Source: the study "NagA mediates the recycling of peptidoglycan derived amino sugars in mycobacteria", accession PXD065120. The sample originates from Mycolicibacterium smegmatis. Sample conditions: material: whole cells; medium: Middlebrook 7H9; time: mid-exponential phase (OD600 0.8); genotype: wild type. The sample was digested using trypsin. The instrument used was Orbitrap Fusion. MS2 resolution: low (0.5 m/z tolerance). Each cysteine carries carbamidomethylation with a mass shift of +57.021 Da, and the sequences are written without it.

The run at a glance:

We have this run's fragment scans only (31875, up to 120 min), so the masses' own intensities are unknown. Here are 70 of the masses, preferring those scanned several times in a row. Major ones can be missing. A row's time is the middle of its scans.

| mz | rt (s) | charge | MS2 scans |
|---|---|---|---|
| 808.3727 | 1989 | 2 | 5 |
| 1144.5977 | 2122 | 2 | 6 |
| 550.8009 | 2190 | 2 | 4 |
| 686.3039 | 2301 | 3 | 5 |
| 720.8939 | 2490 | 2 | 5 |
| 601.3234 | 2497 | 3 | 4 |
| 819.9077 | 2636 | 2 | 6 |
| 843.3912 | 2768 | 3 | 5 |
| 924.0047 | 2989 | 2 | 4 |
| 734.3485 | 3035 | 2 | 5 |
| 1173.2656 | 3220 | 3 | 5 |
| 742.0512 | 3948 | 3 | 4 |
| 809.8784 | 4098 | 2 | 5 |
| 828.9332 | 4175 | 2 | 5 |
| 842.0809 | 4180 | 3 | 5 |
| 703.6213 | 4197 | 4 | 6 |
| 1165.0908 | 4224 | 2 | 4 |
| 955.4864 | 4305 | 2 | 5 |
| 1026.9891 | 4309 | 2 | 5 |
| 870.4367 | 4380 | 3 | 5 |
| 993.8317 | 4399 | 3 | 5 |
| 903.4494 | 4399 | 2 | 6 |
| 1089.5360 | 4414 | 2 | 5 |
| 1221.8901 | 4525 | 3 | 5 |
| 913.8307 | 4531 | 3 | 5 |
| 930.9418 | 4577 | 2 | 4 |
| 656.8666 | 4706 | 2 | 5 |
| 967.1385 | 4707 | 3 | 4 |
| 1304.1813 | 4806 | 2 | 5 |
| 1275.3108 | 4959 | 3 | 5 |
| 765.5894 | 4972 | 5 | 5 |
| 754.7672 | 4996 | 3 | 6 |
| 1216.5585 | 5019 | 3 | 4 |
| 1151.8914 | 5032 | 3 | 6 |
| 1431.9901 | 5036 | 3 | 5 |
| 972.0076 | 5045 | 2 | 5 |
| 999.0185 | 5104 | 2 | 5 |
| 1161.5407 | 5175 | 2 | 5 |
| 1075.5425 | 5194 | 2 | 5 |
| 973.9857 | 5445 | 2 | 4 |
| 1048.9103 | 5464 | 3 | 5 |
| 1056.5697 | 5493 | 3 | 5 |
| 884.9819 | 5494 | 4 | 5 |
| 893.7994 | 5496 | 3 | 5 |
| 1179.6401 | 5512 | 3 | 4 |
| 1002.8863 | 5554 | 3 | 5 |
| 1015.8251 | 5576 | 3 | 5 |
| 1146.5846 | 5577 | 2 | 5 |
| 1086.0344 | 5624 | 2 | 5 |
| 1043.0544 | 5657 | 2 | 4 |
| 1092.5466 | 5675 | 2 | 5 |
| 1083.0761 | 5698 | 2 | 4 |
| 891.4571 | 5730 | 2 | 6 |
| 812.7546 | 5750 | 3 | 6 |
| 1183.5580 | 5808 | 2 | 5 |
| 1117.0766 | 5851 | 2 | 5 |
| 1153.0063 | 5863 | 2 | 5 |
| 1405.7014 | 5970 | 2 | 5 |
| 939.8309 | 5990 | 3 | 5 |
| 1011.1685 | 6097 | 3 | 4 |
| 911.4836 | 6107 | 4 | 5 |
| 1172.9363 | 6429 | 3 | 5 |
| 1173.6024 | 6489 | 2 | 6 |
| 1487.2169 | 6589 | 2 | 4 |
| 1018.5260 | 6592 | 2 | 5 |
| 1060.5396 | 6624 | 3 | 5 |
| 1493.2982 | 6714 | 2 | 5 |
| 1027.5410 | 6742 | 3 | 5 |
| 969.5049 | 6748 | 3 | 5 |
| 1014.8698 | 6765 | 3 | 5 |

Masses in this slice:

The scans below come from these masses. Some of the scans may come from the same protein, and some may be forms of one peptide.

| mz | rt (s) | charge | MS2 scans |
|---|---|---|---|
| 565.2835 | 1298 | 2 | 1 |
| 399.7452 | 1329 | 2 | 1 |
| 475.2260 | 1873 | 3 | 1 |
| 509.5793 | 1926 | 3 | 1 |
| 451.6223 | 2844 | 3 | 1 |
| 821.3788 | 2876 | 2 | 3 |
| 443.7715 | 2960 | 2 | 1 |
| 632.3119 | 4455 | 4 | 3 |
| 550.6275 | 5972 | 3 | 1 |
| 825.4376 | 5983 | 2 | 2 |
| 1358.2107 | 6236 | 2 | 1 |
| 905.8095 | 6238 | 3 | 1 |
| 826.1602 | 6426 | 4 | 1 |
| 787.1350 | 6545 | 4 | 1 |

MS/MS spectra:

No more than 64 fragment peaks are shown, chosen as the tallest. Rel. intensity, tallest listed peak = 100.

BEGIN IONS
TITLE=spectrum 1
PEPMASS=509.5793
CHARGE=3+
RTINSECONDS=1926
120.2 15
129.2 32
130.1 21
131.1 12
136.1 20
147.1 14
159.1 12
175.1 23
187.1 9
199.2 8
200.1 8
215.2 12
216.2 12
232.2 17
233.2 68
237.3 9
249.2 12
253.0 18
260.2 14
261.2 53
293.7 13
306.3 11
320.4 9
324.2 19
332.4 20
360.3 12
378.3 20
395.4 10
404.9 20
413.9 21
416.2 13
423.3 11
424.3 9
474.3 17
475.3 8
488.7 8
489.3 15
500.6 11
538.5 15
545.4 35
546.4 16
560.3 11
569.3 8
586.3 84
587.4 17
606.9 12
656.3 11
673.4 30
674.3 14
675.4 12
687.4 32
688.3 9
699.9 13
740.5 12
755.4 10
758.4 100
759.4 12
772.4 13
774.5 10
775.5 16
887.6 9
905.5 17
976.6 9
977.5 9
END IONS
Top candidate: GAADHVDSVDHYLK 99%
Protein: Bifunctional short chain isoprenyl diphosphate synthase (MSMEG_1133, A0QRI9)
Peak identities: 147.1 = y1+, 260.2 = y2+, 423.3 = y3+, 560.3 = y4+, 774.5 = y6+, 976.6 = y8+, 488.7 = y8++, 538.5 = y9++, 606.9 = y10++, 699.9 = y12++, 129.2 = b2+ or y1-H2O+, 136.1 = Imm-Y

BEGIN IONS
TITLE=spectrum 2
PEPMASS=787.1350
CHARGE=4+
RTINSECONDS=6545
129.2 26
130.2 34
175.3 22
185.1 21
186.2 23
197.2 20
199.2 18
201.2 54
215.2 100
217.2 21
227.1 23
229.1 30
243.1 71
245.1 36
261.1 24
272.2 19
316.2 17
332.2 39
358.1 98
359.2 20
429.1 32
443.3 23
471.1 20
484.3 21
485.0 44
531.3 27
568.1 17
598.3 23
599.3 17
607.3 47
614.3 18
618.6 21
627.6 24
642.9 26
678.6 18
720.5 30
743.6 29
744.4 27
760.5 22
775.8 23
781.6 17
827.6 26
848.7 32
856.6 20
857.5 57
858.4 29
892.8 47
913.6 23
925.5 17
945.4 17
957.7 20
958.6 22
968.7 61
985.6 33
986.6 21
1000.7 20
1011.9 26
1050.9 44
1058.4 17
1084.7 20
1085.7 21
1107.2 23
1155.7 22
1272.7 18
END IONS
Top candidate: IEDLMSDELGKADELMAEAVQHLFQAGGK 99%
Protein: Bifunctional short chain isoprenyl diphosphate synthase (MSMEG_1133, A0QRI9)
Peak identities: 261.1 = y3+, 332.2 = y4+, 607.3 = y6+, 720.5 = y7+, 857.5 = y8+, 985.6 = y9+, 1084.7 = y10+, 1155.7 = y11+, 678.6 = y13++, 1050.9 = y20++, 1107.2 = y21++, 781.6 = y22+++, 1272.7 = y24++, 848.7 = y24+++, 892.8 = y25+++, 968.7 = y27+++, 243.1 = b2+, 358.1 = b3+, 471.1 = b4+, 1000.7 = b28+++, 129.2 = y1-H2O+, 186.2 = y2-H2O+, 913.6 = y17-H2O++, 215.2 = a2+, 443.3 = y5-NH3+ or a4+, 642.9 = y12++ or b12-H2O++, 359.2 = b3+ iso1, 858.4 = y8+ iso1, 986.6 = y9+ iso1

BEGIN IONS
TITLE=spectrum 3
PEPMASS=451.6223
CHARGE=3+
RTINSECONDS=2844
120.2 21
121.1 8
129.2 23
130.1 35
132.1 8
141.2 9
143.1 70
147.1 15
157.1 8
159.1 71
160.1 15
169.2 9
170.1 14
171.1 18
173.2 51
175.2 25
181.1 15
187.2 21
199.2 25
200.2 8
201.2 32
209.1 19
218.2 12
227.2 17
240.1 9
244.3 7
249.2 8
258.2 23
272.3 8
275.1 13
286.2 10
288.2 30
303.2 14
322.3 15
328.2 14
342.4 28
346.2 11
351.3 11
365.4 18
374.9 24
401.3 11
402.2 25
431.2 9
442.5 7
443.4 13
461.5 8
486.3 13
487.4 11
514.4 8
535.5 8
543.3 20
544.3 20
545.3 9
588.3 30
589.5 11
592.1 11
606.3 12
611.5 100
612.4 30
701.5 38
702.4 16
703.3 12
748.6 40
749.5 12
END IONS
Top candidate: GLLLAHHPLLLR 99%
Protein: GTP cyclohydrolase 1 type 2 homolog (MSMEI_4206, I7FPL7)
Peak identities: 175.2 = y1+, 288.2 = y2+, 401.3 = y3+, 201.2 = y3++, 514.4 = y4+, 611.5 = y5+, 748.6 = y6+, 374.9 = y6++, 443.4 = y7++, 535.5 = y9++, 592.1 = y10++, 171.1 = b2+, 303.2 = b6++, 157.1 = y1-H2O+, 143.1 = a2+, 612.4 = y5+ iso1, 749.5 = y6+ iso1

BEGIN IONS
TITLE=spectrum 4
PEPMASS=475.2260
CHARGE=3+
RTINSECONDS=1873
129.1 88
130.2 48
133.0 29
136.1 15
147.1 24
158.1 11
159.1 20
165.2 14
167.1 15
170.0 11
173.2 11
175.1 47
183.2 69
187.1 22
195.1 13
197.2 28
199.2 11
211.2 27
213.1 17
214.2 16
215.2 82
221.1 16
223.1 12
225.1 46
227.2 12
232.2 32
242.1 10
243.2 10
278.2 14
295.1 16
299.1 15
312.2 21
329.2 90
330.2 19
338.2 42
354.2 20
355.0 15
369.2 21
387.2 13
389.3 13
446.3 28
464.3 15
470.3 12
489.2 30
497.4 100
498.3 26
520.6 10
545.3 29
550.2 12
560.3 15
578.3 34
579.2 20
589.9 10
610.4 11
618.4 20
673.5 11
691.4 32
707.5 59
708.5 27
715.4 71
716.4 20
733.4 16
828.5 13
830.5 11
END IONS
Top candidate: EELSHLPECPGR 99%
Protein: Bifunctional short chain isoprenyl diphosphate synthase (MSMEG_1133, A0QRI9)
Peak identities: 175.1 = y1+, 232.2 = y2+, 329.2 = y3+, 489.2 = y4+, 618.4 = y5+, 715.4 = y6+, 828.5 = y7+, 158.1 = y1-NH3+, 215.2 = y2-NH3+, 312.2 = y3-NH3+, 354.2 = b3-H2O+, 578.3 = b5-H2O+, 691.4 = b6-H2O+, 716.4 = y6+ iso1

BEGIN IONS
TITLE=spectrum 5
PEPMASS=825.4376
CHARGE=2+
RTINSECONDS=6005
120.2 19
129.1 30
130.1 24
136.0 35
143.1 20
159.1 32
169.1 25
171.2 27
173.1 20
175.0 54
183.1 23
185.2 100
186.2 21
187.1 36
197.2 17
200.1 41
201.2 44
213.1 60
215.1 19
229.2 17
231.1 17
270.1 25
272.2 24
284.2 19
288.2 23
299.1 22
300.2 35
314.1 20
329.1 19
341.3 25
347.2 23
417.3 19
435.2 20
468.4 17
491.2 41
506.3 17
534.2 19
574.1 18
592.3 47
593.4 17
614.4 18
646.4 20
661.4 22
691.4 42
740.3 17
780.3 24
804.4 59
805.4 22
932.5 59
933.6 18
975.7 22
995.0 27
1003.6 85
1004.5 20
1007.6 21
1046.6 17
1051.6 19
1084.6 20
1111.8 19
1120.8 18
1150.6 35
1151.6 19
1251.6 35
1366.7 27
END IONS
Top candidate: VIADTFAQLVTGQMR 99%
Protein: Bifunctional short chain isoprenyl diphosphate synthase (MSMEG_1133, A0QRI9)
Peak identities: 175.0 = y1+, 491.2 = y4+, 592.3 = y5+, 691.4 = y6+, 804.4 = y7+, 932.5 = y8+, 1003.6 = y9+, 1150.6 = y10+, 1251.6 = y11+, 1366.7 = y12+, 213.1 = b2+, 284.2 = b3+, 288.2 = y2-H2O+, 185.2 = a2+, 593.4 = y5+ iso1, 805.4 = y7+ iso1, 933.6 = y8+ iso1, 1004.5 = y9+ iso1, 1151.6 = y10+ iso1

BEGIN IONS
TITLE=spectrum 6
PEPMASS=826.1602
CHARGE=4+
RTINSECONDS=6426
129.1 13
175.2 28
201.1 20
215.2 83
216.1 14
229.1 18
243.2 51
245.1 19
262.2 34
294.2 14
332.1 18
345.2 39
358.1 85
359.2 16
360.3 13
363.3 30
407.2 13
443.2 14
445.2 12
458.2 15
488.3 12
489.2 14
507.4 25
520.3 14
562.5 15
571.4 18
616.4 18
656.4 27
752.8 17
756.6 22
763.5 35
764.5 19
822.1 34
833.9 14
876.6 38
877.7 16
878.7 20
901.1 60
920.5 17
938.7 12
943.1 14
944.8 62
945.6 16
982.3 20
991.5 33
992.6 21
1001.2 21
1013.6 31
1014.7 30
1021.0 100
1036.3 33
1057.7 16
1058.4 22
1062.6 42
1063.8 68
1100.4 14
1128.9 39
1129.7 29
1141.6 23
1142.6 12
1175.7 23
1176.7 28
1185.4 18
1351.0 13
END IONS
Compared with scan 2, this peptide measures about 156.10 Da heavier. Recurring here: scan 2's b2+ and b3+. Moved by the same mass: scan 2's y4+ to 488.3 (y5+ here), y6+ to 763.5 (y7+ here), y7+ to 876.6 (y8+ here), y8+ to 1013.6 (y9+ here), y9+ to 1141.6 (y10+ here).
Top candidate: IEDLMSDELGKADELMAEAVQHLFQAGGKR 99%
Protein: Bifunctional short chain isoprenyl diphosphate synthase (MSMEG_1133, A0QRI9)
Peak identities: 175.2 = y1+, 360.3 = y3+, 488.3 = y5+, 763.5 = y7+, 876.6 = y8+, 1013.6 = y9+, 507.4 = y9++, 1141.6 = y10+, 571.4 = y10++, 656.4 = y12++, 756.6 = y14++, 822.1 = y15++, 878.7 = y16++, 943.1 = y17++, 1036.3 = y19++, 1100.4 = y20++, 1128.9 = y21++, 752.8 = y21+++, 1185.4 = y22++, 1351.0 = y25++, 901.1 = y25+++, 944.8 = y26+++, 1021.0 = y28+++, 1063.8 = y29+++, 243.2 = b2+, 358.1 = b3+, 345.2 = b6++, 215.2 = a2+, 616.4 = y6+ or b11++, 359.2 = b3+ iso1, 764.5 = y7+ iso1, 877.7 = y8+ iso1, 1142.6 = y10+ iso1

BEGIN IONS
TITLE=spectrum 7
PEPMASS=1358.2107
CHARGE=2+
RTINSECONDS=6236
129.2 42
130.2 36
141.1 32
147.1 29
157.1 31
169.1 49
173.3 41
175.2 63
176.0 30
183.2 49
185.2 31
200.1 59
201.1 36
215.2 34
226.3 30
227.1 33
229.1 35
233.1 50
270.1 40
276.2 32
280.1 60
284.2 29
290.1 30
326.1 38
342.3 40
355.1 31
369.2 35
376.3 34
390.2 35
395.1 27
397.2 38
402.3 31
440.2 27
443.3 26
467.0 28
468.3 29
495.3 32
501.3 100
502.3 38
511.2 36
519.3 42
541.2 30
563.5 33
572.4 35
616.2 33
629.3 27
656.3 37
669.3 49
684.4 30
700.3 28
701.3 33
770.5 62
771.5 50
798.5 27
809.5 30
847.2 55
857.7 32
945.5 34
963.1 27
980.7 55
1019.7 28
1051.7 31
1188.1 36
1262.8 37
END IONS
Top candidate: AAHPYEEPAFDILPLAPIPGDVGIGR 90%
Protein: GTP cyclohydrolase 1 type 2 homolog (MSMEI_4206, I7FPL7)
Peak identities: 175.2 = y1+, 402.3 = y4+, 501.3 = y5+, 616.2 = y6+, 770.5 = y8+, 980.7 = y10+, 1051.7 = y11+, 280.1 = b3+, 669.3 = b6+, 798.5 = b7+, 157.1 = y1-H2O+, 502.3 = y5+ iso1

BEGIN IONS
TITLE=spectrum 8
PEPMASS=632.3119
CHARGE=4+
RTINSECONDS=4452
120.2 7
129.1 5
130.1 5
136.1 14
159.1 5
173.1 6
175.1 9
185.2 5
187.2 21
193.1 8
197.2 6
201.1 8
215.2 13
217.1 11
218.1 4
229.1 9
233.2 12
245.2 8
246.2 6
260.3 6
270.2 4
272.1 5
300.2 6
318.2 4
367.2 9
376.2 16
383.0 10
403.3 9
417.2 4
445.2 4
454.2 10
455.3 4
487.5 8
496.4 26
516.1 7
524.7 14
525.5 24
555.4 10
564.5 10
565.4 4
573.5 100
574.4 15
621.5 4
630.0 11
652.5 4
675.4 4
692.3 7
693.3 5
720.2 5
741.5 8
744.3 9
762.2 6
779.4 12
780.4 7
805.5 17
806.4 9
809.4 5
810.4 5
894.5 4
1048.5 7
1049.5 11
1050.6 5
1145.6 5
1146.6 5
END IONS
Top candidate: ELGYSETIFIDLPGPDSHTAHAR 99%
Protein: Thymidylate synthase (MSMEG_2744, A0QVY9)
Peak identities: 175.1 = y1+, 454.2 = y4+, 555.4 = y5+, 692.3 = y6+, 779.4 = y7+, 894.5 = y8+, 1048.5 = y10+, 524.7 = y10++, 1145.6 = y11+, 573.5 = y11++, 630.0 = y12++, 744.3 = y14++, 300.2 = b3+, 229.1 = y2-NH3+, 675.4 = y6-NH3+, 564.5 = y11-H2O++, 445.2 = b4-H2O+, 215.2 = a2+, 272.1 = a3+, 496.4 = y9++ or y14+++, 120.2 = Imm-F, 136.1 = Imm-Y, 455.3 = y4+ iso1

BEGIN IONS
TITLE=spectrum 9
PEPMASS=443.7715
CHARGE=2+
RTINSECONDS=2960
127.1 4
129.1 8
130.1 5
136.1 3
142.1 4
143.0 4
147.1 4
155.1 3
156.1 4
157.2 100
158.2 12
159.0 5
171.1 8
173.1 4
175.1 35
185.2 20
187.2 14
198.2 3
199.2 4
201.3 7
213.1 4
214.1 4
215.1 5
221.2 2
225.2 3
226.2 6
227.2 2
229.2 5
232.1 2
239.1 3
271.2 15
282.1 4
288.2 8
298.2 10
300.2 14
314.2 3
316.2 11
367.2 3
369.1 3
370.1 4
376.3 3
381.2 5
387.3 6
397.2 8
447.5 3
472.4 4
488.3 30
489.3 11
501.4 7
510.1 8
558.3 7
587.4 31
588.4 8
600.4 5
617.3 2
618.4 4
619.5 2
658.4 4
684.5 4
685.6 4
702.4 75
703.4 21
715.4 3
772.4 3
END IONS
Top candidate: AIDVTVLR 99%
Protein: Thymidylate synthase (MSMEG_2744, A0QVY9)
Peak identities: 175.1 = y1+, 288.2 = y2+, 387.3 = y3+, 488.3 = y4+, 587.4 = y5+, 702.4 = y6+, 185.2 = b2+, 300.2 = b3+, 271.2 = y2-NH3+, 282.1 = b3-H2O+, 381.2 = b4-H2O+, 157.2 = a2+, 489.3 = y4+ iso1, 588.4 = y5+ iso1, 703.4 = y6+ iso1

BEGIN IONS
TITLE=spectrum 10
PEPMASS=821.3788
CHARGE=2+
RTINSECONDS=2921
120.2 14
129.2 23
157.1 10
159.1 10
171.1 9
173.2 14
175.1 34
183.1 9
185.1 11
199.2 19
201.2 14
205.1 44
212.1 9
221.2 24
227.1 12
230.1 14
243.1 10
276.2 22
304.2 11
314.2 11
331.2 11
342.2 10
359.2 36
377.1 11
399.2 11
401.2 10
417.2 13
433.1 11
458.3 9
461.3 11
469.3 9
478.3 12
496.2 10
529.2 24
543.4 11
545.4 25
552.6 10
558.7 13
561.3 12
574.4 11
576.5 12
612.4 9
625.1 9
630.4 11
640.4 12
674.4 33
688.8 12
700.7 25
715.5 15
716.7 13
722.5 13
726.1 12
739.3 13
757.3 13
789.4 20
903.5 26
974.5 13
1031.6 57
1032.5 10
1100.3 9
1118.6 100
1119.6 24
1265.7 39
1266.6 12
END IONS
Top candidate: FGATFSGANDEQIER 99%
Protein: Bifunctional short chain isoprenyl diphosphate synthase (MSMEG_1133, A0QRI9)
Peak identities: 175.1 = y1+, 304.2 = y2+, 417.2 = y3+, 545.4 = y4+, 674.4 = y5+, 789.4 = y6+, 903.5 = y7+, 974.5 = y8+, 1031.6 = y9+, 1118.6 = y10+, 1265.7 = y11+, 205.1 = b2+, 276.2 = b3+, 377.1 = b4+, 157.1 = y1-H2O+, 359.2 = b4-H2O+, 496.2 = a5+, 640.4 = a7+, 1032.5 = y9+ iso1, 1119.6 = y10+ iso1, 1266.6 = y11+ iso1

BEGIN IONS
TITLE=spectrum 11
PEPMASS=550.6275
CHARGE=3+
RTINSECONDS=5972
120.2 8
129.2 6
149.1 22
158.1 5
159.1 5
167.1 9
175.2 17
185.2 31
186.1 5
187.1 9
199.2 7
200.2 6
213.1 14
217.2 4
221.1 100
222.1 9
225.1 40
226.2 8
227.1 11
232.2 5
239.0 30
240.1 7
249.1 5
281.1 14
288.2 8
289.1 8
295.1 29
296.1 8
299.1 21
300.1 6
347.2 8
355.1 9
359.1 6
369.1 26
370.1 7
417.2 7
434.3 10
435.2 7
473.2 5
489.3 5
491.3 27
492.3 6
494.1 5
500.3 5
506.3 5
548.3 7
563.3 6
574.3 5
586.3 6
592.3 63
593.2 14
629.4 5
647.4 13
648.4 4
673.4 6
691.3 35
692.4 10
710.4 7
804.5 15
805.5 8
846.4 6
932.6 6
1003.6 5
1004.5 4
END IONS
The same neutral mass as scan 5, in a different charge state. Recurring here: scan 5's b2+, y1+, y4+, y5+, y6+, y7+, y8+ and y9+.
Top candidate: VIADTFAQLVTGQMR 99%
Protein: Bifunctional short chain isoprenyl diphosphate synthase (MSMEG_1133, A0QRI9)
Peak identities: 175.2 = y1+, 434.3 = y3+, 491.3 = y4+, 592.3 = y5+, 691.3 = y6+, 804.5 = y7+, 932.6 = y8+, 1003.6 = y9+, 213.1 = b2+, 500.3 = b5+, 647.4 = b6+, 846.4 = b8+, 158.1 = y1-NH3+, 288.2 = y2-H2O+, 289.1 = y2-NH3+, 417.2 = y3-NH3+, 574.3 = y5-H2O+, 629.4 = b6-H2O+, 185.2 = a2+, 120.2 = Imm-F, 492.3 = y4+ iso1, 593.2 = y5+ iso1, 648.4 = b6+ iso1, 692.4 = y6+ iso1, 805.5 = y7+ iso1

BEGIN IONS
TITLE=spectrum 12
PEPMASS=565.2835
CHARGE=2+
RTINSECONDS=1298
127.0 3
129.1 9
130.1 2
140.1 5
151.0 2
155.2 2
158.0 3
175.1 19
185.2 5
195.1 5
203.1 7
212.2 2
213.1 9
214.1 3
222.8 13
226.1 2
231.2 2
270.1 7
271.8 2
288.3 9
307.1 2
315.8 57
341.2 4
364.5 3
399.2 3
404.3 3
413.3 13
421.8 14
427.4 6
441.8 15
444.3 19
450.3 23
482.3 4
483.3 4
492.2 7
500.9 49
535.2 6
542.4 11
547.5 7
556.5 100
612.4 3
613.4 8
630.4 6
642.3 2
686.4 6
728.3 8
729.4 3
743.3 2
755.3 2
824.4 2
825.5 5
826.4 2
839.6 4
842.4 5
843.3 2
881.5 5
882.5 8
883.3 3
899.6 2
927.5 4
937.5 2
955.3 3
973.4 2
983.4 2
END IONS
Top candidate: ETGPDADRLR 99%
Protein: Bifunctional short chain isoprenyl diphosphate synthase (MSMEG_1133, A0QRI9)
Peak identities: 175.1 = y1+, 444.3 = y3+, 630.4 = y5+, 315.8 = y5++, 899.6 = y8+, 450.3 = y8++, 500.9 = y9++, 231.2 = b2+, 686.4 = b7+, 427.4 = y3-NH3+, 542.4 = y4-NH3+, 612.4 = y5-H2O+, 613.4 = y5-NH3+, 728.3 = y6-NH3+, 881.5 = y8-H2O+, 882.5 = y8-NH3+, 213.1 = b2-H2O+, 482.3 = b5-H2O+, 937.5 = b9-H2O+, 203.1 = a2+, 927.5 = a9+, 288.3 = y2+ or b3+, 421.8 = y7++ or b8++, 556.5 = prec-H2O++, 729.4 = y6-NH3+ iso1, 883.3 = y8-NH3+ iso1

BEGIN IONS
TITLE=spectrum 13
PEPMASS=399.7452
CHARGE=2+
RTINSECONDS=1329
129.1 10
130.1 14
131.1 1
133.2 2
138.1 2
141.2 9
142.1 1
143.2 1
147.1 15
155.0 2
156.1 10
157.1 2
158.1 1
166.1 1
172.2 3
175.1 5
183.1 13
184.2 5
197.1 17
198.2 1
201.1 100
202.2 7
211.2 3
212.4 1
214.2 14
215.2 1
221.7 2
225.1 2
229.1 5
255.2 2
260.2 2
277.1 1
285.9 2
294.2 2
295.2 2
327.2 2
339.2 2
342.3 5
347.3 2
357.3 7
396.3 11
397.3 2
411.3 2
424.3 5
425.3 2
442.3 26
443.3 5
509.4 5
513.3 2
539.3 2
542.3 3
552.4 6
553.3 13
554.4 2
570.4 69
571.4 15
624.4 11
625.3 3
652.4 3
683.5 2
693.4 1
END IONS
Top candidate: DIGRPIK 99%
Protein: Thymidylate synthase (MSMEG_2744, A0QVY9)
Peak identities: 147.1 = y1+, 260.2 = y2+, 357.3 = y3+, 570.4 = y5+, 342.3 = y6++, 229.1 = b2+, 442.3 = b4+, 539.3 = b5+, 652.4 = b6+, 129.1 = y1-H2O+, 130.1 = y1-NH3+, 339.2 = y3-H2O+, 552.4 = y5-H2O+, 553.3 = y5-NH3+, 211.2 = b2-H2O+, 424.3 = b4-H2O+, 201.1 = a2+, 624.4 = a6+, 443.3 = b4+ iso1, 554.4 = y5-NH3+ iso1, 571.4 = y5+ iso1

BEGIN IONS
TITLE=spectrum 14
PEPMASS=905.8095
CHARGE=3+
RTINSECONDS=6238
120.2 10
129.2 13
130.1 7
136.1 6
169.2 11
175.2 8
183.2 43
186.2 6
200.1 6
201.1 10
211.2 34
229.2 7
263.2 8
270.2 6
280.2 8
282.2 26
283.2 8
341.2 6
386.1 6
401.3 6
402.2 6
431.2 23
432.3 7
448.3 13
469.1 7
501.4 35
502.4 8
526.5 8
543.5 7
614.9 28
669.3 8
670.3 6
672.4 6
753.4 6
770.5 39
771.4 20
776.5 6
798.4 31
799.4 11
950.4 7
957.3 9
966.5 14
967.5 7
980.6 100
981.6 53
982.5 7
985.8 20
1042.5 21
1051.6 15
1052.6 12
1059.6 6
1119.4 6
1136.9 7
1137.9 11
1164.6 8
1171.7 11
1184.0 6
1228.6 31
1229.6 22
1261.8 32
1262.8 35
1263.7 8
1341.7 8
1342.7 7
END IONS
Same neutral mass as scan 7, in a different charge state and at about the same time. Shared peaks include that scan's b6+, b7+, y1+, y4+, y5+, y8+, y10+ and y11+.
Top candidate: AAHPYEEPAFDILPLAPIPGDVGIGR 99%
Protein: GTP cyclohydrolase 1 type 2 homolog (MSMEI_4206, I7FPL7)
Peak identities: 175.2 = y1+, 402.2 = y4+, 501.4 = y5+, 770.5 = y8+, 980.6 = y10+, 1051.6 = y11+, 526.5 = y11++, 1164.6 = y12+, 1261.8 = y13+, 280.2 = b3+, 669.3 = b6+, 798.4 = b7+, 448.3 = b8++, 966.5 = b9+, 1228.6 = b11+, 614.9 = b11++, 1341.7 = b12+, 776.5 = b14++, 753.4 = y8-NH3+, 263.2 = b3-NH3+, 120.2 = Imm-F, 136.1 = Imm-Y, 502.4 = y5+ iso1, 771.4 = y8+ iso1, 799.4 = b7+ iso1, 967.5 = b9+ iso1, 981.6 = y10+ iso1, 1052.6 = y11+ iso1, 1229.6 = b11+ iso1, 1342.7 = b12+ iso1

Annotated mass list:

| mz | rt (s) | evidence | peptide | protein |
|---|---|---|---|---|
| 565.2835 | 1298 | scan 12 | ETGPDADRLR | Bifunctional short chain isoprenyl diphosphate synthase (A0QRI9) |
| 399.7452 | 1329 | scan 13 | DIGRPIK | Thymidylate synthase (A0QVY9) |
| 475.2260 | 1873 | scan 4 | EELSHLPECPGR | Bifunctional short chain isoprenyl diphosphate synthase (A0QRI9) |
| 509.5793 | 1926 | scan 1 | GAADHVDSVDHYLK | Bifunctional short chain isoprenyl diphosphate synthase (A0QRI9) |
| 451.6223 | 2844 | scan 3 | GLLLAHHPLLLR | GTP cyclohydrolase 1 type 2 homolog (I7FPL7) |
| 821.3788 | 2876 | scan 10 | FGATFSGANDEQIER | Bifunctional short chain isoprenyl diphosphate synthase (A0QRI9) |
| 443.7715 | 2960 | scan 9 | AIDVTVLR | Thymidylate synthase (A0QVY9) |
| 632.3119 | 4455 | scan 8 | ELGYSETIFIDLPGPDSHTAHAR | Thymidylate synthase (A0QVY9) |
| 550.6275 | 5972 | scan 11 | VIADTFAQLVTGQMR | Bifunctional short chain isoprenyl diphosphate synthase (A0QRI9) |
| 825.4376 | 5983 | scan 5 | VIADTFAQLVTGQMR | Bifunctional short chain isoprenyl diphosphate synthase (A0QRI9) |
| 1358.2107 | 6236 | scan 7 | AAHPYEEPAFDILPLAPIPGDVGIGR | GTP cyclohydrolase 1 type 2 homolog (I7FPL7) |
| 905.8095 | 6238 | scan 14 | AAHPYEEPAFDILPLAPIPGDVGIGR | GTP cyclohydrolase 1 type 2 homolog (I7FPL7) |
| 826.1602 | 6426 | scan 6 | IEDLMSDELGKADELMAEAVQHLFQAGGKR | Bifunctional short chain isoprenyl diphosphate synthase (A0QRI9) |
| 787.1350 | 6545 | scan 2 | IEDLMSDELGKADELMAEAVQHLFQAGGK | Bifunctional short chain isoprenyl diphosphate synthase (A0QRI9) |

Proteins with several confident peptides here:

- Scans 1, 2, 4, 5, 6, 10, 11 and 12: 7 peptides of Bifunctional short chain isoprenyl diphosphate synthase (MSMEG_1133, A0QRI9). These scans cover residues 23-52, 140-154, 158-171, 187-201, 252-261 and 303-314 of its 329 residues.
- Scans 3, 7 and 14: 2 peptides of GTP cyclohydrolase 1 type 2 homolog (MSMEI_4206, I7FPL7). These scans cover residues 64-75 and 224-249 of its 383 residues.
- Scans 8, 9 and 13: 3 peptides of Thymidylate synthase (MSMEG_2744, A0QVY9). These scans cover residues 2-9, 41-63 and 87-93 of its 229 residues.